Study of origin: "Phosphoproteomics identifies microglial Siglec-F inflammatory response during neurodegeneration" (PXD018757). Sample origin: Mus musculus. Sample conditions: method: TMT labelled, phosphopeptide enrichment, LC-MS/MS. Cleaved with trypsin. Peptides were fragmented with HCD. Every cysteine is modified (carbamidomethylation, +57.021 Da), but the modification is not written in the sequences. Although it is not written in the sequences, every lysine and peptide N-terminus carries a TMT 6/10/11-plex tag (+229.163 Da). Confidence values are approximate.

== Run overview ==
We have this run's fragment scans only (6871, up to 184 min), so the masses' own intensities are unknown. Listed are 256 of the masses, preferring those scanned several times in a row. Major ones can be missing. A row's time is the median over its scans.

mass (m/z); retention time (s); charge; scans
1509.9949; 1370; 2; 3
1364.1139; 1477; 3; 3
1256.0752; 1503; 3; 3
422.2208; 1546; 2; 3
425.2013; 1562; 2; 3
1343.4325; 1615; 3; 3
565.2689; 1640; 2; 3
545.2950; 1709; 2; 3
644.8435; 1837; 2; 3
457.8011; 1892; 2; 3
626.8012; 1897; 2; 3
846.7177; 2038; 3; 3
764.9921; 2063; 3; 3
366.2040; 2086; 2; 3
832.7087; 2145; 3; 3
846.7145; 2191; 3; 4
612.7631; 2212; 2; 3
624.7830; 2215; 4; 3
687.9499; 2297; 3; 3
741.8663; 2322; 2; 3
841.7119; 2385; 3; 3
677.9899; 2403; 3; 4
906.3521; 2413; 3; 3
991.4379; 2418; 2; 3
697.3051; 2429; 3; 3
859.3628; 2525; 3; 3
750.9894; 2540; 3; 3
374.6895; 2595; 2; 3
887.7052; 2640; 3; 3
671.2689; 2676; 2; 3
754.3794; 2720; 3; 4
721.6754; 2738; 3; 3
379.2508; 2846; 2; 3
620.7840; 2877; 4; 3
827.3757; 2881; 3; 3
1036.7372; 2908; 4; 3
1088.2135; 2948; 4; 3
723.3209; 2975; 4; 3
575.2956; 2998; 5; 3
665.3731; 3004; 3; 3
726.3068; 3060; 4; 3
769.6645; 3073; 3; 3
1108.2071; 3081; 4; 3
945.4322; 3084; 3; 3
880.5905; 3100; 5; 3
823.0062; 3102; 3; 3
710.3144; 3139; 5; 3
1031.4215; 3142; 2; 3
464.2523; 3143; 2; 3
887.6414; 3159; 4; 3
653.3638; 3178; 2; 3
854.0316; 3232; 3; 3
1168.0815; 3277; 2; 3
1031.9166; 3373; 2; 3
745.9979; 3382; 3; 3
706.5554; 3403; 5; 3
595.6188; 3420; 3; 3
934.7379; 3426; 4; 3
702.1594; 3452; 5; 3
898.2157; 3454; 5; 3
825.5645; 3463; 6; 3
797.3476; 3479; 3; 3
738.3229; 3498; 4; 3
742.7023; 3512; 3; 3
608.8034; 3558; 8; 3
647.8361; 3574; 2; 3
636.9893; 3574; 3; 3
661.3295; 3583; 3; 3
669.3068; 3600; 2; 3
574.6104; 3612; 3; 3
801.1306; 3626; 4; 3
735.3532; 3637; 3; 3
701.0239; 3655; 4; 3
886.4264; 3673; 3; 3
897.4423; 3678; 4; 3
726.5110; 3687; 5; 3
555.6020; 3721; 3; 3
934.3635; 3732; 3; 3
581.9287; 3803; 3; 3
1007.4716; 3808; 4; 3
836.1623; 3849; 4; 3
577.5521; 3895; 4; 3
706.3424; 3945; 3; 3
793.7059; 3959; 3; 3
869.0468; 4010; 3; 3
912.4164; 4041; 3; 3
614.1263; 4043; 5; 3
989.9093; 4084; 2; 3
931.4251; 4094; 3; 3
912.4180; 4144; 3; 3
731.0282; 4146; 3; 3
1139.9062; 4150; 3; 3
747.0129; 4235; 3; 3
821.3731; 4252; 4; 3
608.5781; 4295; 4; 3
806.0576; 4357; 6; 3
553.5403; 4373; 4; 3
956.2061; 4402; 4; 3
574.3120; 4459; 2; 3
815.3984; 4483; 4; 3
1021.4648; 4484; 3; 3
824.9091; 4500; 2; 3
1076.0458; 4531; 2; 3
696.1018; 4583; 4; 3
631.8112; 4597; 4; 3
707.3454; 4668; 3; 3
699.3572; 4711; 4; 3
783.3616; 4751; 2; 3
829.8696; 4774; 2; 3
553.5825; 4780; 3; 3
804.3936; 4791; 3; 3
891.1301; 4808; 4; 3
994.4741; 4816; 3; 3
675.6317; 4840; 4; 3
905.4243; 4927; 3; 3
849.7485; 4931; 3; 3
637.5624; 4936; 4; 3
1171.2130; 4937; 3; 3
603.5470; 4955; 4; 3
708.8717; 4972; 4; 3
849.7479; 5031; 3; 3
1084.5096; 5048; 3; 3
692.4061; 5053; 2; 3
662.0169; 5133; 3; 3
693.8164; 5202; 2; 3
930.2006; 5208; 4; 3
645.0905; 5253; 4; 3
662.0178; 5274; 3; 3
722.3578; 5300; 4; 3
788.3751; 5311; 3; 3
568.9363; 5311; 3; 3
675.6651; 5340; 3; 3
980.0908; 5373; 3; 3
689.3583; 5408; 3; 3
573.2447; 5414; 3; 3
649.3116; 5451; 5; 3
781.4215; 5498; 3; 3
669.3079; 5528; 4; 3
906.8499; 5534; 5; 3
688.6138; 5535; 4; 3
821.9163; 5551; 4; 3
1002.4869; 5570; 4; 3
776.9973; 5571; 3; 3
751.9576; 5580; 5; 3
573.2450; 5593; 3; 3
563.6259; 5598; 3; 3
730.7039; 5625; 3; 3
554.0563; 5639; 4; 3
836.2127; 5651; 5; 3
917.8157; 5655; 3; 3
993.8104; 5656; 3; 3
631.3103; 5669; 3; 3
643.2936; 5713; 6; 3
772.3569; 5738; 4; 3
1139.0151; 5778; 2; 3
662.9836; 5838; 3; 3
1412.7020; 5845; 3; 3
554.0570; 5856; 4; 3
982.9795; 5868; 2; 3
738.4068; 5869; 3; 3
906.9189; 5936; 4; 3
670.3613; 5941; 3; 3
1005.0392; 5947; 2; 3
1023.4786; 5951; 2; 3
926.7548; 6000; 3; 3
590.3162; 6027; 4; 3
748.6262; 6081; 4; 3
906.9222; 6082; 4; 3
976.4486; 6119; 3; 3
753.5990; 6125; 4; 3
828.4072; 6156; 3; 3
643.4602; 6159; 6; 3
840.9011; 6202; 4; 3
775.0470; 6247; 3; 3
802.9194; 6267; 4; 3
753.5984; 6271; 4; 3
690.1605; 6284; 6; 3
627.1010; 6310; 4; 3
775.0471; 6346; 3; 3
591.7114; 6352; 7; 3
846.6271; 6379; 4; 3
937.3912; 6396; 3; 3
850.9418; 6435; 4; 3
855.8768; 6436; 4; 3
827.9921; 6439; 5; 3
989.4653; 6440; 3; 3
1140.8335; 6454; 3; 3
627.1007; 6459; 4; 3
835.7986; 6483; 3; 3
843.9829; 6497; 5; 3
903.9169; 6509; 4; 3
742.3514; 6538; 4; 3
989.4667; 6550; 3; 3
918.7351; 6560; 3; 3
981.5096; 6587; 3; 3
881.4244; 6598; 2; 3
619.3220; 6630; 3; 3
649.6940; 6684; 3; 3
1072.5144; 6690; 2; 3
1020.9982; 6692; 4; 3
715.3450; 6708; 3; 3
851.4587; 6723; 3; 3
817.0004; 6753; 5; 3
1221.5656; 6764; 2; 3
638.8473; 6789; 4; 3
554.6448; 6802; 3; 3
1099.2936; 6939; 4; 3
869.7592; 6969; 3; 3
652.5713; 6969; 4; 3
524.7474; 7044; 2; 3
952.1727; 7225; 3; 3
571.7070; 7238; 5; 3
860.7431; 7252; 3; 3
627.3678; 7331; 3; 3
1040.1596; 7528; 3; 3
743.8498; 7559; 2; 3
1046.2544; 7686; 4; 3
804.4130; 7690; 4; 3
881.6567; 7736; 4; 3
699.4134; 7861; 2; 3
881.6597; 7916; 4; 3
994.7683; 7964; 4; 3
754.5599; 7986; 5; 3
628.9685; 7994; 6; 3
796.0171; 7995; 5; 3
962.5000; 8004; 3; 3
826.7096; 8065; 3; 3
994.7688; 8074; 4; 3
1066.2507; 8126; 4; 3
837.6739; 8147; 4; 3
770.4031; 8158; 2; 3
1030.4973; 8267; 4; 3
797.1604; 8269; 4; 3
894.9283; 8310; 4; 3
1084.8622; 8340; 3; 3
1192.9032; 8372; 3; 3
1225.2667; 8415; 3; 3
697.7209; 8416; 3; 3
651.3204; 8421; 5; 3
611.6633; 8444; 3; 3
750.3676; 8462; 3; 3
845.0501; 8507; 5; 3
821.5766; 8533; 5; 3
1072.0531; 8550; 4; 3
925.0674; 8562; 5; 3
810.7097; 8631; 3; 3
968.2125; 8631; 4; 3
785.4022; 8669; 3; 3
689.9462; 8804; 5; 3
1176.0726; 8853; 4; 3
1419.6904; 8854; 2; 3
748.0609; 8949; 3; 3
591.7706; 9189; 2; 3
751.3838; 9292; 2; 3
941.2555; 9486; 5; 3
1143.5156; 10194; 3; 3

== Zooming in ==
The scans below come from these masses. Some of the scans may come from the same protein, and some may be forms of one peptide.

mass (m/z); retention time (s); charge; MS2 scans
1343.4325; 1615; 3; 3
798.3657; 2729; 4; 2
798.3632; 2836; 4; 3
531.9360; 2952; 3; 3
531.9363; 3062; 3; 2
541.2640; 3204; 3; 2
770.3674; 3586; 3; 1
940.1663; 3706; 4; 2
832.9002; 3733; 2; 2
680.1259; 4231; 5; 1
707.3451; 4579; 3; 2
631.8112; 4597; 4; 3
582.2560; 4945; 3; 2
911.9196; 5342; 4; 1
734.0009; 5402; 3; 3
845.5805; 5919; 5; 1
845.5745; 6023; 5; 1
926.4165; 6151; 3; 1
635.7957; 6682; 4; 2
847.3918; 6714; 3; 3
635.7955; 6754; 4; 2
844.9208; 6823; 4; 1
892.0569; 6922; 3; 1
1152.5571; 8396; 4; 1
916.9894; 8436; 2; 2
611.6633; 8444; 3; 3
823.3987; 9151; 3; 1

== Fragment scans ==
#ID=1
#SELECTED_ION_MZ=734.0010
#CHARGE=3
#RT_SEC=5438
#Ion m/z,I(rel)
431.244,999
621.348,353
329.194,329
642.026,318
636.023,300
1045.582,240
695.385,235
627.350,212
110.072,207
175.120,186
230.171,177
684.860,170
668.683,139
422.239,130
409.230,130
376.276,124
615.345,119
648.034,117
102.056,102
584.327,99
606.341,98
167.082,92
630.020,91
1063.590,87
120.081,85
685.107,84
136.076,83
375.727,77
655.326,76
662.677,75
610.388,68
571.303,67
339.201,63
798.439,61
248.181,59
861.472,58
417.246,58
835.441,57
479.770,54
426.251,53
Peptide candidates:
1) SGFRTT[+79.9663]PLAS[+79.9663]PSLS[+79.9663]PGR | 0.60
2) SGFRTT[+79.9663]PLAS[+79.9663]PS[+79.9663]LSPGR | 0.15
3) SGFRT[+79.9663]TPLAS[+79.9663]PSLS[+79.9663]PGR | 0.10
The peaks do not settle the modification site.
Source protein: Protein ELYS (Ahctf1, Q8CJF7)
Marked peaks (best match): 120.081: imm F, 175.120: y1, 230.171: whole tag, 329.194: y3, 339.201: b4²⁺, 431.244: b6-H3PO4²⁺, 479.770: b7-H3PO4²⁺, 655.326: b10-H3PO4²⁺, 695.385: y7-H3PO4, 861.472: b6-H3PO4

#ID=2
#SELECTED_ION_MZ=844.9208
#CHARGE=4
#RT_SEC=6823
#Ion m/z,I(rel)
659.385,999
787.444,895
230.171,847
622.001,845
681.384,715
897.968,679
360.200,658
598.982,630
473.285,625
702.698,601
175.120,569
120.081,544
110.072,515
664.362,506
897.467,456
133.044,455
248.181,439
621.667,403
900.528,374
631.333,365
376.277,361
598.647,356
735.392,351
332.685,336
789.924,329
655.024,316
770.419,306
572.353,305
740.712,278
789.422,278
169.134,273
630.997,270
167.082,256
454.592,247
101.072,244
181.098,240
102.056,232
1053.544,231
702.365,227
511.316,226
Peptide candidates:
1) RYDKPQDSEFS[+79.9663]PVDNCLQSVLGQR | 0.98
Source protein: Striatin-interacting proteins 2 (Strip2, Q8C9H6)
Marked peaks: 101.072: imm Q, 102.056: imm E, 120.081: imm F, 133.044: imm C(cam), 175.120: y1, 230.171: whole tag, 332.685: b3²⁺, 360.200: y3, 454.592: b7³⁺, 473.285: y4, 511.316: b4²⁺, 572.353: y5, 659.385: y6, 664.362: b3, 681.384: b7²⁺, 770.419: y7-NH3, 787.444: y7, 789.422: b9²⁺, 789.924: b9²⁺ M+1, 897.467: b11-H3PO4²⁺, 897.968: b11-H3PO4²⁺ M+1, 900.528: y8

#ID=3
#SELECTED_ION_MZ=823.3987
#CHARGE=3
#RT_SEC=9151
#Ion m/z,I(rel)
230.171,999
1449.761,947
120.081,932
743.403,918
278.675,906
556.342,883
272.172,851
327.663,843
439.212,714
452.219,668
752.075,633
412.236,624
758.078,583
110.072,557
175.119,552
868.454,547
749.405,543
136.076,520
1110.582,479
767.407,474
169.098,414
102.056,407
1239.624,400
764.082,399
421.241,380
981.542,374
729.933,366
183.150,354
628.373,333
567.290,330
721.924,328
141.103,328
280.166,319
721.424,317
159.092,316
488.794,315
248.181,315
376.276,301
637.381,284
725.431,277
Peptide candidates:
1) SRT[+79.9663]PTS[+79.9663]PLEELTSLFTSGR | 0.80
2) S[+79.9663]RTPTS[+79.9663]PLEELTSLFTSGR | 0.15
The peaks do not settle the modification site.
Source protein: Neuronal tyrosine-phosphorylated phosphoinositide-3-kinase adapter 2 (Nyap2, Q8BM65)
Marked peaks (best match): 102.056: imm E, 120.081: imm F, 175.119: y1, 230.171: whole tag, 278.675: b3-H3PO4²⁺, 327.663: b3²⁺, 556.342: b3-H3PO4, 567.290: y5, 767.407: y7, 868.454: y8, 981.542: y9, 1110.582: y10, 1239.624: y11, 1449.761: y13

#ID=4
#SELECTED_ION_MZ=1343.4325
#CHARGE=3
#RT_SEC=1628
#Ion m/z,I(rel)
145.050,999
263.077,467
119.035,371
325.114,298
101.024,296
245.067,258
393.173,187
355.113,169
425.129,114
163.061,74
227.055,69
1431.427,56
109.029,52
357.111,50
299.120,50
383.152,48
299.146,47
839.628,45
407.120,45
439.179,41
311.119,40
Peptide candidates: none found

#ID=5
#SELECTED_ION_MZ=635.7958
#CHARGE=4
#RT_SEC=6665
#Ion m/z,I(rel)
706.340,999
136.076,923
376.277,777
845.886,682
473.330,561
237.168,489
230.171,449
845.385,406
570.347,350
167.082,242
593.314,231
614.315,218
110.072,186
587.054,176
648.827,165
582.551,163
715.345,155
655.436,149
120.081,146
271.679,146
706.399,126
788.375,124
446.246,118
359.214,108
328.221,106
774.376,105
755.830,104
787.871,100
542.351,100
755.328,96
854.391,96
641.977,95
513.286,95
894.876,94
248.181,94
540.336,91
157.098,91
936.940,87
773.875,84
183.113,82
Peptide candidates:
1) ESFLYRSDS[+79.9663]DYDLS[+79.9663]PK | 0.90
2) ESFLYRS[+79.9663]DSDYDLS[+79.9663]PK | 0.05
The peaks do not settle the modification site.
Source protein: 3',5'-cyclic-AMP phosphodiesterase 4D (Pde4d, Q01063)
Marked peaks (best match): 120.081: imm F, 136.076: imm Y, 230.171: whole tag, 237.168: y2²⁺, 271.679: y3-H3PO4²⁺, 328.221: y4-H3PO4²⁺, 359.214: b1, 376.277: y1, 446.246: b2, 473.330: y2, 513.286: b6²⁺, 542.351: y3-H3PO4, 593.314: b3, 614.315: b8²⁺, 648.827: b9-H3PO4²⁺, 655.436: y4-H3PO4, 706.340: b10-H3PO4²⁺, 706.399: b4, 755.328: b10²⁺, 755.830: b10²⁺ M+1, 787.871: b11-H3PO4²⁺, 788.375: b11-H3PO4²⁺ M+1, 845.385: b12-H3PO4²⁺, 845.886: b12-H3PO4²⁺ M+1

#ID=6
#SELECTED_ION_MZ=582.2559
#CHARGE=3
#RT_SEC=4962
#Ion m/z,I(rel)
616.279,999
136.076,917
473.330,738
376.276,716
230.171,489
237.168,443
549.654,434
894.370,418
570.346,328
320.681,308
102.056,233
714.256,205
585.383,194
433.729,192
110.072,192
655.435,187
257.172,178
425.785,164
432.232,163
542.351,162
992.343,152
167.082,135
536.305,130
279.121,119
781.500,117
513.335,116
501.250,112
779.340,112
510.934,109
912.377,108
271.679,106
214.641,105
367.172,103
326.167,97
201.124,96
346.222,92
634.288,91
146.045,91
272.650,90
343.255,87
Compared with scan 5, this peptide measures about 795.41 Da lighter. Recurring here: that scan's y1, y2 and y2²⁺.
Peptide candidates:
1) SDS[+79.9663]DYDLS[+79.9663]PK | 0.95
Source protein: 3',5'-cyclic-AMP phosphodiesterase 4D (Pde4d, Q01063)
Marked peaks: 136.076: imm Y, 230.171: whole tag, 237.168: y2²⁺, 271.679: y3-H3PO4²⁺, 376.276: y1, 432.232: b2, 473.330: y2, 501.250: b3-H3PO4, 542.351: y3-H3PO4, 616.279: b4-H3PO4, 655.435: y4-H3PO4, 714.256: b4, 779.340: b5-H3PO4, 894.370: b6-H3PO4, 992.343: b6

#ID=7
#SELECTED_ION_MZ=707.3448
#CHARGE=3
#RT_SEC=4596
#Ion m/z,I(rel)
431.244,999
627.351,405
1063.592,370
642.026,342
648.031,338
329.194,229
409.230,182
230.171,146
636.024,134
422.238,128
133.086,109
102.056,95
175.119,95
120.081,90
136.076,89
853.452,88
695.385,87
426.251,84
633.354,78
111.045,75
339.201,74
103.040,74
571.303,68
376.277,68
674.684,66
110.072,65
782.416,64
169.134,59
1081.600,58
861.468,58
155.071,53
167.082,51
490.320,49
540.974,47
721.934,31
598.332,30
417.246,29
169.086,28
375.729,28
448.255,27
Peptide candidates:
1) SGFRTT[+79.9663]PLASPSLS[+79.9663]PGR | 0.50
2) SGFRTT[+79.9663]PLASPS[+79.9663]LSPGR | 0.10
The peaks do not settle the modification site.
Source protein: Protein ELYS (Ahctf1, Q8CJF7), if the peptide is right
Marked peaks (best match): 120.081: imm F, 175.119: y1, 230.171: whole tag, 329.194: y3, 339.201: b4²⁺, 431.244: b6-H3PO4²⁺, 598.332: y6-H3PO4, 674.684: precursor-H3PO4³⁺, 695.385: y7-H3PO4, 782.416: y8-H3PO4, 853.452: y9-H3PO4, 861.468: b6-H3PO4, 1063.592: y11-H3PO4

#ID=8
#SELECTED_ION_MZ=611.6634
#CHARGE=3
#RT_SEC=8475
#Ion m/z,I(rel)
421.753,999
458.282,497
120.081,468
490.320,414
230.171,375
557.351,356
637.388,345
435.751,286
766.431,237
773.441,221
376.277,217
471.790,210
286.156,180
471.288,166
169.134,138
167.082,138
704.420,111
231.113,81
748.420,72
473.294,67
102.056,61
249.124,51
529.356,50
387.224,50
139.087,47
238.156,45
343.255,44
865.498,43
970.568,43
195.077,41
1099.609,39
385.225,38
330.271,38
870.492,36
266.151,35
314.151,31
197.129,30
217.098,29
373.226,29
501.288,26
Peptide candidates:
1) IDVFS[+79.9663]PVEFNK | 0.99
Source protein: Vacuolar protein sorting-associated protein 51 homolog (Vps51, Q3UVL4)
Marked peaks: 102.056: imm E, 120.081: imm F, 169.134: internal PV-CO, 197.129: internal PV, 230.171: whole tag, 343.255: b1, 376.277: y1, 458.282: b2, 473.294: y2-NH3, 490.320: y2, 529.356: a3, 557.351: b3, 637.388: y3, 704.420: b4, 748.420: y4-H2O, 766.431: y4, 773.441: b5-H3PO4, 865.498: y5, 870.492: b6-H3PO4

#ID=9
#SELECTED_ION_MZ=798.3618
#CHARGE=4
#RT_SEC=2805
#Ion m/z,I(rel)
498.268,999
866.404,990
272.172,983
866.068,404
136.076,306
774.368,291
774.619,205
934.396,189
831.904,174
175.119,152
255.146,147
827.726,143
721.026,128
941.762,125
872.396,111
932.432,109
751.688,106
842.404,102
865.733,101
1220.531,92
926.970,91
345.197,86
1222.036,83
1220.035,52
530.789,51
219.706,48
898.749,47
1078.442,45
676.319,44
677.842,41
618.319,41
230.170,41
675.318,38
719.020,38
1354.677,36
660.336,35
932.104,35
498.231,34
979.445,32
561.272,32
Peptide candidates:
1) DSENSGDSGYPSEKRS[+79.9663]DLDDPEPR | 0.35
2) DSENSGDSGY[+79.9663]PSEKRSDLDDPEPR | 0.30
3) DSENSGDSGYPS[+79.9663]EKRSDLDDPEPR | 0.25
The peaks do not settle the modification site.
Source protein: Eukaryotic elongation factor 2 kinase (Eef2k, O08796)
Marked peaks (best match): 136.076: imm Y, 175.119: y1, 230.170: whole tag, 255.146: y2-NH3, 272.172: y2, 345.197: b1, 498.268: y4, 561.272: b3, 675.318: b4, 934.396: b7, 1078.442: b9

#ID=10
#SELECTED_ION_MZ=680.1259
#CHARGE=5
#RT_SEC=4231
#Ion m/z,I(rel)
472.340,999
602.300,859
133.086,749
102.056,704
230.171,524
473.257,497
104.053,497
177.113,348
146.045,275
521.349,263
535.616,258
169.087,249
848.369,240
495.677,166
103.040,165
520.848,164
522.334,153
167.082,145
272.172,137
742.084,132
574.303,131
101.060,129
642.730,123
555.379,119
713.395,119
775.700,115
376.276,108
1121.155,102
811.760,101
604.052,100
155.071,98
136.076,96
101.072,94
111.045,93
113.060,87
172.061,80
Peptide candidates:
1) QDEMDES[+79.9663]DDDLDDKPS[+79.9663]PIKK | 0.90
Source protein: Arf-GAP with SH3 domain, ANK repeat and PH domain-containing protein 1 (Asap1, Q9QWY8)
Marked peaks: 101.072: imm Q, 102.056: imm E, 104.053: imm M, 230.171: whole tag, 376.276: y1, 472.340: y4²⁺, 473.257: b2, 522.334: y7³⁺, 555.379: y6-H3PO4²⁺, 574.303: a3, 602.300: b3, 713.395: y12³⁺, 848.369: b5

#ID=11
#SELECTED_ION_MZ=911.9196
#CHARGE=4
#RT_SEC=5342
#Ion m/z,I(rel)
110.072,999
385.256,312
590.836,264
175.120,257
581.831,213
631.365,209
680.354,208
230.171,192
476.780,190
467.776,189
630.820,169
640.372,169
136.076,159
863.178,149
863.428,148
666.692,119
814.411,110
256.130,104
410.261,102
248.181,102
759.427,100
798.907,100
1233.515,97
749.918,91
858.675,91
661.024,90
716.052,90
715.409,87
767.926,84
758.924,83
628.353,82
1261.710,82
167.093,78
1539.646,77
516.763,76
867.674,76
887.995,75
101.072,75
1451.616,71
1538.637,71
Peptide candidates:
1) KYS[+79.9663]DVEVPASVTGHSFASDGDSGTCS[+79.9663]PLR | 0.60
2) KYS[+79.9663]DVEVPASVTGHSFASDGDS[+79.9663]GTCSPLR | 0.15
3) KYS[+79.9663]DVEVPASVTGHSFASDGDSGT[+79.9663]CSPLR | 0.05
4) KYS[+79.9663]DVEVPASVTGHSFAS[+79.9663]DGDSGTCSPLR | 0.05
The peaks do not settle the modification site.
Source protein: Alpha-adducin (Add1, Q9QYC0)
Marked peaks (best match): 110.072: imm H, 136.076: imm Y, 175.120: y1, 230.171: whole tag, 256.130: internal PAS, 385.256: y3, 410.261: b3-H3PO4²⁺, 467.776: b4-H3PO4²⁺, 516.763: b4²⁺, 581.831: b6-H3PO4²⁺, 630.820: b6²⁺, 631.365: b7-H3PO4²⁺, 680.354: b7²⁺, 715.409: b9-H3PO4²⁺, 758.924: b10-H3PO4²⁺, 759.427: b10-H3PO4²⁺ M+1, 798.907: b10-H2O²⁺, 1233.515: y12-H3PO4, 1451.616: y14-H3PO4

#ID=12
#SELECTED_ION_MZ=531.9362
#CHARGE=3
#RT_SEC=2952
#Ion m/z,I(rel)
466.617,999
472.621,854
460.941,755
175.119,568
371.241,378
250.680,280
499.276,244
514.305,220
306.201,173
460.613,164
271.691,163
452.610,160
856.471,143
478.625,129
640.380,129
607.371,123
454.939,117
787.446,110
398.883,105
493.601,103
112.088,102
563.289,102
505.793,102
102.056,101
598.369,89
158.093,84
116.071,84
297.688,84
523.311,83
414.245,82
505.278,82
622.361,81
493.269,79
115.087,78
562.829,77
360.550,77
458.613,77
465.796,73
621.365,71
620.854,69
Peptide candidates:
1) RRS[+79.9663]FSIS[+79.9663]PVR | 0.95
Source protein: Protein SON (Son, Q9QX47)
Marked peaks: 112.088: imm R-NH3, 158.093: y1-NH3, 175.119: y1, 271.691: b2²⁺, 306.201: b3-H3PO4²⁺, 371.241: y3, 499.276: precursor-H3PO4³⁺, 563.289: b7-H3PO4²⁺, 640.380: y6-H3PO4, 787.446: y7-H3PO4

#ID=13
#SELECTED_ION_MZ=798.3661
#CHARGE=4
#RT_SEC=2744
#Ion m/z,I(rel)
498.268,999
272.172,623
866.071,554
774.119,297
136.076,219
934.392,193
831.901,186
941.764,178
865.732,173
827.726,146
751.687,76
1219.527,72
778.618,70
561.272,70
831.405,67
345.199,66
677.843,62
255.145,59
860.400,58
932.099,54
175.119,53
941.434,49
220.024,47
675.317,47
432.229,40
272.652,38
Peptide candidates:
1) DSENSGDSGYPSEKRS[+79.9663]DLDDPEPR | 0.30
2) DSENSGDSGYPS[+79.9663]EKRSDLDDPEPR | 0.25
3) DSENSGDS[+79.9663]GYPSEKRSDLDDPEPR | 0.20
4) DSENSGDSGY[+79.9663]PSEKRSDLDDPEPR | 0.15
The peaks do not settle the modification site.
Source protein: Eukaryotic elongation factor 2 kinase (Eef2k, O08796)
Marked peaks (best match): 136.076: imm Y, 175.119: y1, 255.145: y2-NH3, 272.172: y2, 345.199: b1, 432.229: b2, 498.268: y4, 561.272: b3, 675.317: b4, 934.392: b7

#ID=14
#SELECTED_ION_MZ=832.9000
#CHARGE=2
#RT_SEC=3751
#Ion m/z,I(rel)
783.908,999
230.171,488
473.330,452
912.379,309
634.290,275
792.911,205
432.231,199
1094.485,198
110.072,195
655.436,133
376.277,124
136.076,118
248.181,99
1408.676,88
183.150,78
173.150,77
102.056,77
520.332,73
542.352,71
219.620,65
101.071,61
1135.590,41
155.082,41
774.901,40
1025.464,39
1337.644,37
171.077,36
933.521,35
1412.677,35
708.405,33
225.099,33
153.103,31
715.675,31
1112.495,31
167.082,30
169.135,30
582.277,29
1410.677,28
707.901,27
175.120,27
Compared with scan 6, the neutral mass is about 79.96 Da lighter. Recurring here: that scan's b2, y1 and y2. Shifted by that mass: that scan's b4 to 634.290, b6 to 912.379.
Peptide candidates:
1) SDSDYDLS[+79.9663]PK | 0.99
Source protein: 3',5'-cyclic-AMP phosphodiesterase 4D (Pde4d, Q01063)
Marked peaks: 136.076: imm Y, 230.171: whole tag, 376.277: y1, 432.231: b2, 473.330: y2, 542.352: y3-H3PO4, 634.290: b4, 655.436: y4-H3PO4, 783.908: precursor-H3PO4²⁺, 912.379: b6, 933.521: y6-H3PO4, 1025.464: b7, 1094.485: b8-H3PO4, 1135.590: y8-H3PO4

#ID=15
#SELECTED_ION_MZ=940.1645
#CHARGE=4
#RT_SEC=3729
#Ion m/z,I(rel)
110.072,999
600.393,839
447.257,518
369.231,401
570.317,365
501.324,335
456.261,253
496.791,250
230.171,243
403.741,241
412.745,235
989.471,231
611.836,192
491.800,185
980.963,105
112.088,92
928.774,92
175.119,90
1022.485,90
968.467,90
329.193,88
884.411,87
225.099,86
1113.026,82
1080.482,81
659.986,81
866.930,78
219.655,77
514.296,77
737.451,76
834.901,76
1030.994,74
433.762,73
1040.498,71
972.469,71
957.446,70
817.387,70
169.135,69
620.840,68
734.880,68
Peptide candidates:
1) SALVHSSVETYT[+79.9663]PPDT[+79.9663]SSAS[+79.9663]EDEGSLRRPGR | 0.10
2) SALVHSSVETYT[+79.9663]PPDT[+79.9663]S[+79.9663]SASEDEGSLRRPGR | 0.10
3) SALVHSSVETYT[+79.9663]PPDT[+79.9663]SS[+79.9663]ASEDEGSLRRPGR | 0.10
4) SALVHSSVET[+79.9663]YT[+79.9663]PPDT[+79.9663]SSASEDEGSLRRPGR | 0.05
The peaks do not settle the modification site.
Source protein: Disco-interacting protein 2 homolog A (Dip2a, Q8BWT5), if the peptide is right
Marked peaks (best match): 110.072: imm H, 112.088: imm R-NH3, 175.119: y1, 225.099: internal HS, 230.171: whole tag, 329.193: y3, 369.231: b5²⁺, 403.741: b6-H2O²⁺, 412.745: b6²⁺, 447.257: b7-H2O²⁺, 456.261: b7²⁺, 496.791: b8-H2O²⁺, 501.324: b3, 514.296: y9²⁺, 570.317: b9²⁺, 600.393: b4, 611.836: b10-H2O²⁺, 620.840: b10²⁺, 737.451: b5

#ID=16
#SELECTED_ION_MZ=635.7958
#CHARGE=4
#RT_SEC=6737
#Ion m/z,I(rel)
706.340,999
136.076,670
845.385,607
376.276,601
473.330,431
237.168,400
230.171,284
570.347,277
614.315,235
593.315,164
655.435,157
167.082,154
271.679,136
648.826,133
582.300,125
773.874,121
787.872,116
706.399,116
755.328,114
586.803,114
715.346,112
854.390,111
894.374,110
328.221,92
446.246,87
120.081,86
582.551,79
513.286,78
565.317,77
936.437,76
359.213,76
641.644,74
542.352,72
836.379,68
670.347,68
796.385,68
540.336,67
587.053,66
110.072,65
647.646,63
The same precursor as scan 5. Recurring here: that scan's b3, b4, b6²⁺, b8²⁺, b10²⁺, y1, y2 and y2²⁺.
Peptide candidates:
1) ESFLYRSDS[+79.9663]DYDLS[+79.9663]PK | 0.95
2) ESFLYRS[+79.9663]DSDYDLS[+79.9663]PK | 0.05
The peaks do not settle the modification site.
Source protein: 3',5'-cyclic-AMP phosphodiesterase 4D (Pde4d, Q01063)
Marked peaks (best match): 120.081: imm F, 136.076: imm Y, 230.171: whole tag, 237.168: y2²⁺, 271.679: y3-H3PO4²⁺, 328.221: y4-H3PO4²⁺, 359.213: b1, 376.276: y1, 446.246: b2, 473.330: y2, 513.286: b6²⁺, 542.352: y3-H3PO4, 565.317: a3, 593.315: b3, 614.315: b8²⁺, 648.826: b9-H3PO4²⁺, 655.435: y4-H3PO4, 706.340: b10-H3PO4²⁺, 706.399: b4, 755.328: b10²⁺, 787.872: b11-H3PO4²⁺, 845.385: b12-H3PO4²⁺, 894.374: b12²⁺

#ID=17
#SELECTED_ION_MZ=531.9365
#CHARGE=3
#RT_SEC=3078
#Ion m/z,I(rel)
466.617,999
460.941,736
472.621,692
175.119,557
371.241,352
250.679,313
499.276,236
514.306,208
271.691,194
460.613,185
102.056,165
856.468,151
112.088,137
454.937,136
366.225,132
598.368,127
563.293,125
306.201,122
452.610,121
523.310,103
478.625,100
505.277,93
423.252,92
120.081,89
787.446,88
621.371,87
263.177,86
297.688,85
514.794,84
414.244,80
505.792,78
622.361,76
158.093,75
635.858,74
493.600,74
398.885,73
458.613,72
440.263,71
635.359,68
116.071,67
The same precursor as scan 12, but 2 min later. Recurring here: scan 12's b2²⁺, y1 and y3.
Peptide candidates:
1) RRS[+79.9663]FSIS[+79.9663]PVR | 0.98
Source protein: Protein SON (Son, Q9QX47)
Marked peaks: 112.088: imm R-NH3, 120.081: imm F, 158.093: y1-NH3, 175.119: y1, 263.177: b2-NH3²⁺, 271.691: b2²⁺, 306.201: b3-H3PO4²⁺, 371.241: y3, 423.252: b5-H3PO4²⁺, 440.263: y4-H3PO4, 499.276: precursor-H3PO4³⁺, 563.293: b7-H3PO4²⁺, 787.446: y7-H3PO4

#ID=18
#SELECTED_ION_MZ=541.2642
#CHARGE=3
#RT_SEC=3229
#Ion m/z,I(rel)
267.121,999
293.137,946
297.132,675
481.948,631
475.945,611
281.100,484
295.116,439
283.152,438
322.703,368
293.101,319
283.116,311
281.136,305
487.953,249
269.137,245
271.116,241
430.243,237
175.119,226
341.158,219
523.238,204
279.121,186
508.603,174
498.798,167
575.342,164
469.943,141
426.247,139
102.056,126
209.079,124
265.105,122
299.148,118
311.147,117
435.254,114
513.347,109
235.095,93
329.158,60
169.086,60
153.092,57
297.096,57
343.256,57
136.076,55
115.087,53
Peptide candidates:
1) IYS[+79.9663]PVRS[+79.9663]PSAR | 0.85
Source protein: Pleckstrin homology domain-containing family A member 6 (Plekha6, Q7TQG1)
Marked peaks: 136.076: imm Y, 175.119: y1, 343.256: b1, 426.247: y8-H3PO4²⁺, 430.243: y4, 508.603: precursor-H3PO4³⁺, 575.342: b3-H3PO4

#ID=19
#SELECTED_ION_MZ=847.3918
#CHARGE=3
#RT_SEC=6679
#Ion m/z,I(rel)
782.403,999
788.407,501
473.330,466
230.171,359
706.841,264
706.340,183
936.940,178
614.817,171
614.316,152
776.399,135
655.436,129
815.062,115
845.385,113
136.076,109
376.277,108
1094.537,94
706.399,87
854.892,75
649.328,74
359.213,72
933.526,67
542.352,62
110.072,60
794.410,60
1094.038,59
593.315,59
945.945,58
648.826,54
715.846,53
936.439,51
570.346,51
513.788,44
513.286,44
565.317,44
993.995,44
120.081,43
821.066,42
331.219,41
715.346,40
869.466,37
The same neutral mass as scan 5, in a different charge state and at about the same time. The peaks in common include scan 5's b1, b3, b4, b6²⁺, b8²⁺, y1 and y2.
Peptide candidates:
1) ESFLYRSDS[+79.9663]DYDLS[+79.9663]PK | 0.95
Source protein: 3',5'-cyclic-AMP phosphodiesterase 4D (Pde4d, Q01063)
Marked peaks: 120.081: imm F, 136.076: imm Y, 230.171: whole tag, 331.219: a1, 359.213: b1, 376.277: y1, 473.330: y2, 513.286: b6²⁺, 513.788: b6²⁺ M+1, 542.352: y3-H3PO4, 565.317: a3, 593.315: b3, 614.316: b8²⁺, 614.817: b8²⁺ M+1, 648.826: b9-H3PO4²⁺, 649.328: b9-H3PO4²⁺ M+1, 655.436: y4-H3PO4, 706.340: b10-H3PO4²⁺, 706.399: b4, 706.841: b10-H3PO4²⁺ M+1, 845.385: b12-H3PO4²⁺, 869.466: b5, 933.526: y6-H3PO4

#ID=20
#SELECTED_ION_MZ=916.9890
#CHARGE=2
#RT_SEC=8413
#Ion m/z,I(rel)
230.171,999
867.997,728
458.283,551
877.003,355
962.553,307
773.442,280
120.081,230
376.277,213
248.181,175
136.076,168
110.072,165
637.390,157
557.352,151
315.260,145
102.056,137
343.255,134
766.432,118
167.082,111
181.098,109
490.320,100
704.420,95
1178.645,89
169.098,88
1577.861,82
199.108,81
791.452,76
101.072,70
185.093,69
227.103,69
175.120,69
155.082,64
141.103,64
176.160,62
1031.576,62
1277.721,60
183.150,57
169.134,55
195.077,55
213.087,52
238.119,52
The same neutral mass as scan 8, at another charge. The peaks in common include that scan's b1, b2, b3, b4, y1, y2, y3 and y4.
Peptide candidates:
1) IDVFS[+79.9663]PVEFNK | 0.99
Source protein: Vacuolar protein sorting-associated protein 51 homolog (Vps51, Q3UVL4)
Marked peaks: 102.056: imm E, 120.081: imm F, 230.171: whole tag, 315.260: a1, 343.255: b1, 376.277: y1, 458.283: b2, 490.320: y2, 557.352: b3, 637.390: y3, 704.420: b4, 766.432: y4, 773.442: b5-H3PO4, 867.997: precursor-H3PO4²⁺, 962.553: y6, 1031.576: y7-H3PO4, 1178.645: y8-H3PO4, 1277.721: y9-H3PO4

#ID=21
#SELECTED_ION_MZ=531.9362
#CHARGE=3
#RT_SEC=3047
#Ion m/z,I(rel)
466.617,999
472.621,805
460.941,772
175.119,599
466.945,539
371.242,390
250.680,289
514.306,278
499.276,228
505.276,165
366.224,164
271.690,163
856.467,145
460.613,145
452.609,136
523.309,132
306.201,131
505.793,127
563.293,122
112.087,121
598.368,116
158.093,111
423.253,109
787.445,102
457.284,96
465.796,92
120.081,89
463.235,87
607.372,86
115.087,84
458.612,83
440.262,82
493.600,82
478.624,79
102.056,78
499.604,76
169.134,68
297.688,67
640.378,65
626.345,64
Same precursor as scan 12, but 2 min later. Recurring here: scan 12's b2²⁺, y1 and y3.
Peptide candidates:
1) RRS[+79.9663]FSIS[+79.9663]PVR | 0.95
Source protein: Protein SON (Son, Q9QX47)
Marked peaks: 112.087: imm R-NH3, 120.081: imm F, 158.093: y1-NH3, 175.119: y1, 271.690: b2²⁺, 306.201: b3-H3PO4²⁺, 371.242: y3, 423.253: b5-H3PO4²⁺, 440.262: y4-H3PO4, 463.235: b5-H2O²⁺, 499.276: precursor-H3PO4³⁺, 563.293: b7-H3PO4²⁺, 640.378: y6-H3PO4, 787.445: y7-H3PO4

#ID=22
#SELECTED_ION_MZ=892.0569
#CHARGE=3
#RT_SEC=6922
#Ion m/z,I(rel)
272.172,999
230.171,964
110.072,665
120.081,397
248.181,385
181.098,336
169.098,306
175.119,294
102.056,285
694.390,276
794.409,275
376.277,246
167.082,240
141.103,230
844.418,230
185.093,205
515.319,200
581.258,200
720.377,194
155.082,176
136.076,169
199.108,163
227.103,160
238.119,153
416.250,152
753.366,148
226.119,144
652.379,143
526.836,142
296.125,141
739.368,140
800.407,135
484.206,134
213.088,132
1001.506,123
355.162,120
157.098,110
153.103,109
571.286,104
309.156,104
Peptide candidates: not identified

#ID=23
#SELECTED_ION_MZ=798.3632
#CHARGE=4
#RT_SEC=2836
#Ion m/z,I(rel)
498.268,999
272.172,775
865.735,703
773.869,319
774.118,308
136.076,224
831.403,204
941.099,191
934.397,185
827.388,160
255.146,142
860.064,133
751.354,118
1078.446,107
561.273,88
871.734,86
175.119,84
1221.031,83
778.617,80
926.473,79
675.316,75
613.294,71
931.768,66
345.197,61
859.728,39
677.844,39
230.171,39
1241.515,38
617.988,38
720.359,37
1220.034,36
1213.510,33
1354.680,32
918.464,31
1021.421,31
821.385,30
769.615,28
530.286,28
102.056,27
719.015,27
Peptide candidates:
1) DSENSGDSGYPSEKRS[+79.9663]DLDDPEPR | 0.45
2) DSENSGDSGYPS[+79.9663]EKRSDLDDPEPR | 0.40
The peaks do not settle the modification site.
Source protein: Eukaryotic elongation factor 2 kinase (Eef2k, O08796)
Marked peaks (best match): 102.056: imm E, 136.076: imm Y, 175.119: y1, 230.171: whole tag, 255.146: y2-NH3, 272.172: y2, 345.197: b1, 498.268: y4, 561.273: b3, 613.294: y5, 675.316: b4, 773.869: precursor-H3PO4⁴⁺, 774.118: precursor-H3PO4⁴⁺ M+1, 926.473: y14-H3PO4²⁺, 934.397: b7, 1021.421: b8, 1078.446: b9, 1241.515: b10

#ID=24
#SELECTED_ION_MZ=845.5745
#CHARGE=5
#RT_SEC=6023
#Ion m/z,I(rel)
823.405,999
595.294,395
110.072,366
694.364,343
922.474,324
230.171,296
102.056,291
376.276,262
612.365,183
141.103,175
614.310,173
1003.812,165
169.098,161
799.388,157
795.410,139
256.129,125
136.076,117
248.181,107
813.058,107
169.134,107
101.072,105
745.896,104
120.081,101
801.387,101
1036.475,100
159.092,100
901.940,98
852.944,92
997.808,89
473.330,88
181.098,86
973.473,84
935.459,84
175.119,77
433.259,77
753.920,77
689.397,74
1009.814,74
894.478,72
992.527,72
Peptide candidates: none found

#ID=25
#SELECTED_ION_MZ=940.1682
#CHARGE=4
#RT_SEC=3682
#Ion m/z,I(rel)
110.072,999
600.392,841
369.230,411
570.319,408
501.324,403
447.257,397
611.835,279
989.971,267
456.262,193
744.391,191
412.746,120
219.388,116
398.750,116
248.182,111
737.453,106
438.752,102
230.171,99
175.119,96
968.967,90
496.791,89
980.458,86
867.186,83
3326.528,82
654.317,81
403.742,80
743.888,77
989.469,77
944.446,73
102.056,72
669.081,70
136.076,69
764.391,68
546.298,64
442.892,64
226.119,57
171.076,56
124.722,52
Peptide candidates:
1) SALVHSSVET[+79.9663]YT[+79.9663]PPDTSSASEDEGS[+79.9663]LRRPGR | 0.15
2) SALVHSSVET[+79.9663]YT[+79.9663]PPDTSSAS[+79.9663]EDEGSLRRPGR | 0.15
3) SALVHSSVET[+79.9663]YT[+79.9663]PPDTSS[+79.9663]ASEDEGSLRRPGR | 0.10
4) SALVHSSVET[+79.9663]YT[+79.9663]PPDTS[+79.9663]SASEDEGSLRRPGR | 0.10
The peaks do not settle the modification site.
Source protein: Disco-interacting protein 2 homolog A (Dip2a, Q8BWT5), if the peptide is right
Marked peaks (best match): 102.056: imm E, 110.072: imm H, 136.076: imm Y, 175.119: y1, 230.171: whole tag, 369.230: b5²⁺, 403.742: b6-H2O²⁺, 412.746: b6²⁺, 447.257: b7-H2O²⁺, 456.262: b7²⁺, 496.791: b8-H2O²⁺, 501.324: b3, 570.319: b9²⁺, 600.392: b4, 611.835: b10-H3PO4²⁺, 737.453: b5

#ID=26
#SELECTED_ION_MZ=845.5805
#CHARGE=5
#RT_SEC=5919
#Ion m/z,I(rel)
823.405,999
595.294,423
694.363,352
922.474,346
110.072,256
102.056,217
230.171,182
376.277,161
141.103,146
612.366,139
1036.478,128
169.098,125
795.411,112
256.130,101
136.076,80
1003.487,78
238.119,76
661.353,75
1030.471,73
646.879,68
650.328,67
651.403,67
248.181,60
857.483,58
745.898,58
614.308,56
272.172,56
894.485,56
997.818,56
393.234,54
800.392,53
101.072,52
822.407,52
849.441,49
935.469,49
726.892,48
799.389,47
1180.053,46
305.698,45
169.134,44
Peptide candidates:
1) YSDVEVPAS[+79.9663]VTGHSFASDGDSGTCS[+79.9663]PLRHS[+79.9663]FQK | 0.15
2) YSDVEVPASVTGHS[+79.9663]FASDGDSGTCS[+79.9663]PLRHS[+79.9663]FQK | 0.10
3) YSDVEVPASVTGHSFAS[+79.9663]DGDSGTCS[+79.9663]PLRHS[+79.9663]FQK | 0.10
4) YSDVEVPASVTGHSFASDGDS[+79.9663]GTCS[+79.9663]PLRHS[+79.9663]FQK | 0.10
The peaks do not settle the modification site.
Source protein: Alpha-adducin (Add1, Q9QYC0), if the peptide is right
Marked peaks (best match): 101.072: imm Q, 102.056: imm E, 110.072: imm H, 136.076: imm Y, 141.103: internal PA-CO, 169.098: internal PA, 230.171: whole tag, 376.277: y1, 393.234: b1, 595.294: b3, 612.366: y8-H3PO4²⁺, 651.403: y3, 661.353: y8²⁺, 694.363: b4, 795.411: a5, 800.392: y4-H2O, 823.405: b5, 857.483: y5-H3PO4, 894.485: a6, 922.474: b6

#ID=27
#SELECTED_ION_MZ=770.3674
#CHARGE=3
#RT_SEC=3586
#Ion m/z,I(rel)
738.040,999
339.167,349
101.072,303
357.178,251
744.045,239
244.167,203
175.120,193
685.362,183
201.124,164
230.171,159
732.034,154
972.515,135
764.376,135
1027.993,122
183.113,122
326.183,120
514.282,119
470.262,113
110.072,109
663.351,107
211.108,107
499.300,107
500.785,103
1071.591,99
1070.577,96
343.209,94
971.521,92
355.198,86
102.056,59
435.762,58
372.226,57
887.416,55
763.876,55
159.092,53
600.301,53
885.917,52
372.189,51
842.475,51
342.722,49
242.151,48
Peptide candidates:
1) RPQTWEIS[+79.9663]DSDGEGVPAR | 0.80
2) RPQTWEISDS[+79.9663]DGEGVPAR | 0.05
The peaks do not settle the modification site.
Source protein: Structure-specific endonuclease subunit EME2 (Eme2, Q56A04)
Marked peaks (best match): 101.072: imm Q, 102.056: imm E, 159.092: imm W, 175.120: y1, 230.171: whole tag, 326.183: y3-NH3, 343.209: y3, 499.300: y5, 514.282: b6²⁺, 685.362: y7, 763.876: b11-H3PO4²⁺, 887.416: y9

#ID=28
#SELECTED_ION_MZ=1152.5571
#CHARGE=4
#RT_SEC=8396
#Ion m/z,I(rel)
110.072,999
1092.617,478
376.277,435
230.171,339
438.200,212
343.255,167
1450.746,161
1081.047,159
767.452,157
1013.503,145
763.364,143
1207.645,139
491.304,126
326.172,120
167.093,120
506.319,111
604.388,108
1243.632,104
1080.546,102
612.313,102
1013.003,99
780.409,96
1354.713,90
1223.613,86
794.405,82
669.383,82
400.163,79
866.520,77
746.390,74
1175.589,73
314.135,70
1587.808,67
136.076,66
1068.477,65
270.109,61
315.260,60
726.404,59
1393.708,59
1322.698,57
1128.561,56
Peptide candidates:
1) LYYGLS[+79.9663]EGEVAGHPAGPDPLDPTDLNGAHFDPEVYLDK | 0.99
Source protein: Vacuolar protein sorting-associated protein 51 homolog (Vps51, Q3UVL4)
Marked peaks: 110.072: imm H, 136.076: imm Y, 230.171: whole tag, 270.109: internal GPD, 314.135: internal DPT, 315.260: a1, 326.172: internal DPL, 343.255: b1, 376.277: y1, 400.163: internal HFD, 438.200: internal PAGPD, 491.304: y2, 506.319: b2, 604.388: y3, 669.383: b3, 726.404: b4, 746.390: y10²⁺, 767.452: y4, 794.405: b13-H3PO4²⁺, 866.520: y5, 1013.003: b18-H3PO4²⁺, 1013.503: b18-H3PO4²⁺ M+1, 1080.546: y17²⁺, 1081.047: y17²⁺ M+1, 1092.617: y7, 1175.589: b21-H3PO4²⁺, 1207.645: y8, 1223.613: b9-H3PO4, 1322.698: b10-H3PO4, 1354.713: y9, 1450.746: b12-H3PO4, 1587.808: b13-H3PO4

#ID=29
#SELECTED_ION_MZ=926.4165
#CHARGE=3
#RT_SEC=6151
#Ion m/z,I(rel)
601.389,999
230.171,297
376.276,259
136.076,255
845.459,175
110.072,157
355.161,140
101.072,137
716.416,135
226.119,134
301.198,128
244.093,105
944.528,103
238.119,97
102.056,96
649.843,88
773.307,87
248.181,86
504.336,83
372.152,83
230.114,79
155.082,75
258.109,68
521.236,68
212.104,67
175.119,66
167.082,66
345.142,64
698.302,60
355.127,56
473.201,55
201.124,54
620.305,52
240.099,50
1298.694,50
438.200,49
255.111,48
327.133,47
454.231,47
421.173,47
Peptide candidates: no peptide assigned

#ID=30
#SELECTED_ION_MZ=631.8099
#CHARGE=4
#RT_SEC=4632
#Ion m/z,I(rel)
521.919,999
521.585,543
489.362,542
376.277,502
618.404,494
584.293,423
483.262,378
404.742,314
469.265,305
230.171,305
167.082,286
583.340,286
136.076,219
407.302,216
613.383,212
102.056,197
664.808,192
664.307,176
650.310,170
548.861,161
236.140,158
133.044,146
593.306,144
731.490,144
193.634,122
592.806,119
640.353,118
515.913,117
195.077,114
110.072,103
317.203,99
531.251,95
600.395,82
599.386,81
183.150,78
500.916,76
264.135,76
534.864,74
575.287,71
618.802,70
Peptide candidates: none found

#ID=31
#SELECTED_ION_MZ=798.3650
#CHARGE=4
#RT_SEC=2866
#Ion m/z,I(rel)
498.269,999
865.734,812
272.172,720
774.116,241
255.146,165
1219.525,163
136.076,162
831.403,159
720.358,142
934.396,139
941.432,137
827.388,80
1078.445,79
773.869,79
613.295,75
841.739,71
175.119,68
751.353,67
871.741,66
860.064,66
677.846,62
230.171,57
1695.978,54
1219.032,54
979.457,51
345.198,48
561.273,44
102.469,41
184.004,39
Peptide candidates:
1) DSENSGDSGYPSEKRS[+79.9663]DLDDPEPR | 0.35
2) DSENSGDSGYPS[+79.9663]EKRSDLDDPEPR | 0.30
3) DSENSGDSGY[+79.9663]PSEKRSDLDDPEPR | 0.15
The peaks do not settle the modification site.
Source protein: Eukaryotic elongation factor 2 kinase (Eef2k, O08796)
Marked peaks (best match): 136.076: imm Y, 175.119: y1, 230.171: whole tag, 255.146: y2-NH3, 272.172: y2, 345.198: b1, 498.269: y4, 561.273: b3, 613.295: y5, 773.869: precursor-H3PO4⁴⁺, 774.116: precursor-H3PO4⁴⁺ M+1, 934.396: b7, 1078.445: b9

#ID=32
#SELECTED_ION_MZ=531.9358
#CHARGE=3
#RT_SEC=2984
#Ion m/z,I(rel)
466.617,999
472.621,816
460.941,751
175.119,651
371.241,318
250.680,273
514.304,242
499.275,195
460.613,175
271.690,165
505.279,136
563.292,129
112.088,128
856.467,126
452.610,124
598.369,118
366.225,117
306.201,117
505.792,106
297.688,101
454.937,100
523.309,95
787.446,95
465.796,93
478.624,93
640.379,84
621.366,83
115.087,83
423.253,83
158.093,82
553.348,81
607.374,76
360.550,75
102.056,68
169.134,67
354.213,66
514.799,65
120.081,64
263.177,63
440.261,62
Same precursor as scan 12. The peaks in common include scan 12's b2²⁺, y1 and y3.
Peptide candidates:
1) RRS[+79.9663]FSIS[+79.9663]PVR | 0.99
Source protein: Protein SON (Son, Q9QX47)
Marked peaks: 112.088: imm R-NH3, 120.081: imm F, 158.093: y1-NH3, 175.119: y1, 263.177: b2-NH3²⁺, 271.690: b2²⁺, 306.201: b3-H3PO4²⁺, 354.213: y3-NH3, 371.241: y3, 423.253: b5-H3PO4²⁺, 440.261: y4-H3PO4, 499.275: precursor-H3PO4³⁺, 553.348: y5-H3PO4, 563.292: b7-H3PO4²⁺, 640.379: y6-H3PO4, 787.446: y7-H3PO4

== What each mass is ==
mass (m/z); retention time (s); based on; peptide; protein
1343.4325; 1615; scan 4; unlabelled; -
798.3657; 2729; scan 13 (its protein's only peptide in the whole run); DSENSGDSGYPSEKRS[+79.9663]DLDDPEPR (site uncertain); Eef2k (rests on one peptide)
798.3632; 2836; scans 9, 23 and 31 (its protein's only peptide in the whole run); DSENSGDSGYPSEKRS[+79.9663]DLDDPEPR (site uncertain); Eef2k (rests on one peptide)
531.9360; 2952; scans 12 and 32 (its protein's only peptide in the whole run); RRS[+79.9663]FSIS[+79.9663]PVR; Son (rests on one peptide)
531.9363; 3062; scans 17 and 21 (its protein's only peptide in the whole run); RRS[+79.9663]FSIS[+79.9663]PVR; Son (rests on one peptide)
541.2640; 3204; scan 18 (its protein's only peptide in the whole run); IYS[+79.9663]PVRS[+79.9663]PSAR; Plekha6 (rests on one peptide)
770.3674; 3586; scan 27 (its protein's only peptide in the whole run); RPQTWEIS[+79.9663]DSDGEGVPAR (site uncertain); Eme2 (rests on one peptide)
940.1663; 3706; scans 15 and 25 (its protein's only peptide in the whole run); SALVHSSVET[+79.9663]YT[+79.9663]PPDTSSASEDEGS[+79.9663]LRRPGR (only a guess); Dip2a, if the peptide is right (rests on one peptide)
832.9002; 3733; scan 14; SDSDYDLS[+79.9663]PK; Pde4d
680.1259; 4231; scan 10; QDEMDES[+79.9663]DDDLDDKPS[+79.9663]PIKK; Asap1
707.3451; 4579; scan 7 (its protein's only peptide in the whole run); SGFRTT[+79.9663]PLASPSLS[+79.9663]PGR (only a guess); Ahctf1, if the peptide is right (rests on one peptide)
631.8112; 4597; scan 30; unlabelled; -
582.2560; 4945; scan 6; SDS[+79.9663]DYDLS[+79.9663]PK; Pde4d
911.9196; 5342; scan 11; KYS[+79.9663]DVEVPASVTGHSFASDGDSGTCS[+79.9663]PLR (site uncertain); Add1
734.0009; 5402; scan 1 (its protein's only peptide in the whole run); SGFRTT[+79.9663]PLAS[+79.9663]PSLS[+79.9663]PGR (site uncertain); Ahctf1 (rests on one peptide)
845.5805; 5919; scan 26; YSDVEVPAS[+79.9663]VTGHSFASDGDSGTCS[+79.9663]PLRHS[+79.9663]FQK (only a guess); Add1, if the peptide is right
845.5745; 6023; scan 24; unlabelled; -
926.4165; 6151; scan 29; unlabelled; -
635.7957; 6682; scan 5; ESFLYRSDS[+79.9663]DYDLS[+79.9663]PK (site uncertain); Pde4d
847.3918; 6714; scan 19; ESFLYRSDS[+79.9663]DYDLS[+79.9663]PK; Pde4d
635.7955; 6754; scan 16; ESFLYRSDS[+79.9663]DYDLS[+79.9663]PK (site uncertain); Pde4d
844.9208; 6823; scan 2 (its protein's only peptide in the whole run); RYDKPQDSEFS[+79.9663]PVDNCLQSVLGQR; Strip2 (rests on one peptide)
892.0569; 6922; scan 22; unlabelled; -
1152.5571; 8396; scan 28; LYYGLS[+79.9663]EGEVAGHPAGPDPLDPTDLNGAHFDPEVYLDK; Vps51
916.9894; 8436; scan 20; IDVFS[+79.9663]PVEFNK; Vps51
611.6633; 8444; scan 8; IDVFS[+79.9663]PVEFNK; Vps51
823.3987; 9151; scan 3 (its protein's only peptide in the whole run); SRT[+79.9663]PTS[+79.9663]PLEELTSLFTSGR (site uncertain); Nyap2 (rests on one peptide)

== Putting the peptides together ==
- Scans 5, 6, 14, 16 and 19: 2 peptides of 3',5'-cyclic-AMP phosphodiesterase 4D (Pde4d, Q01063). These scans cover residues 128-143 of its 747 residues.
- Scans 8, 20 and 28: 2 peptides of Vacuolar protein sorting-associated protein 51 homolog (Vps51, Q3UVL4). These scans cover residues 39-76 and 686-696 of its 782 residues.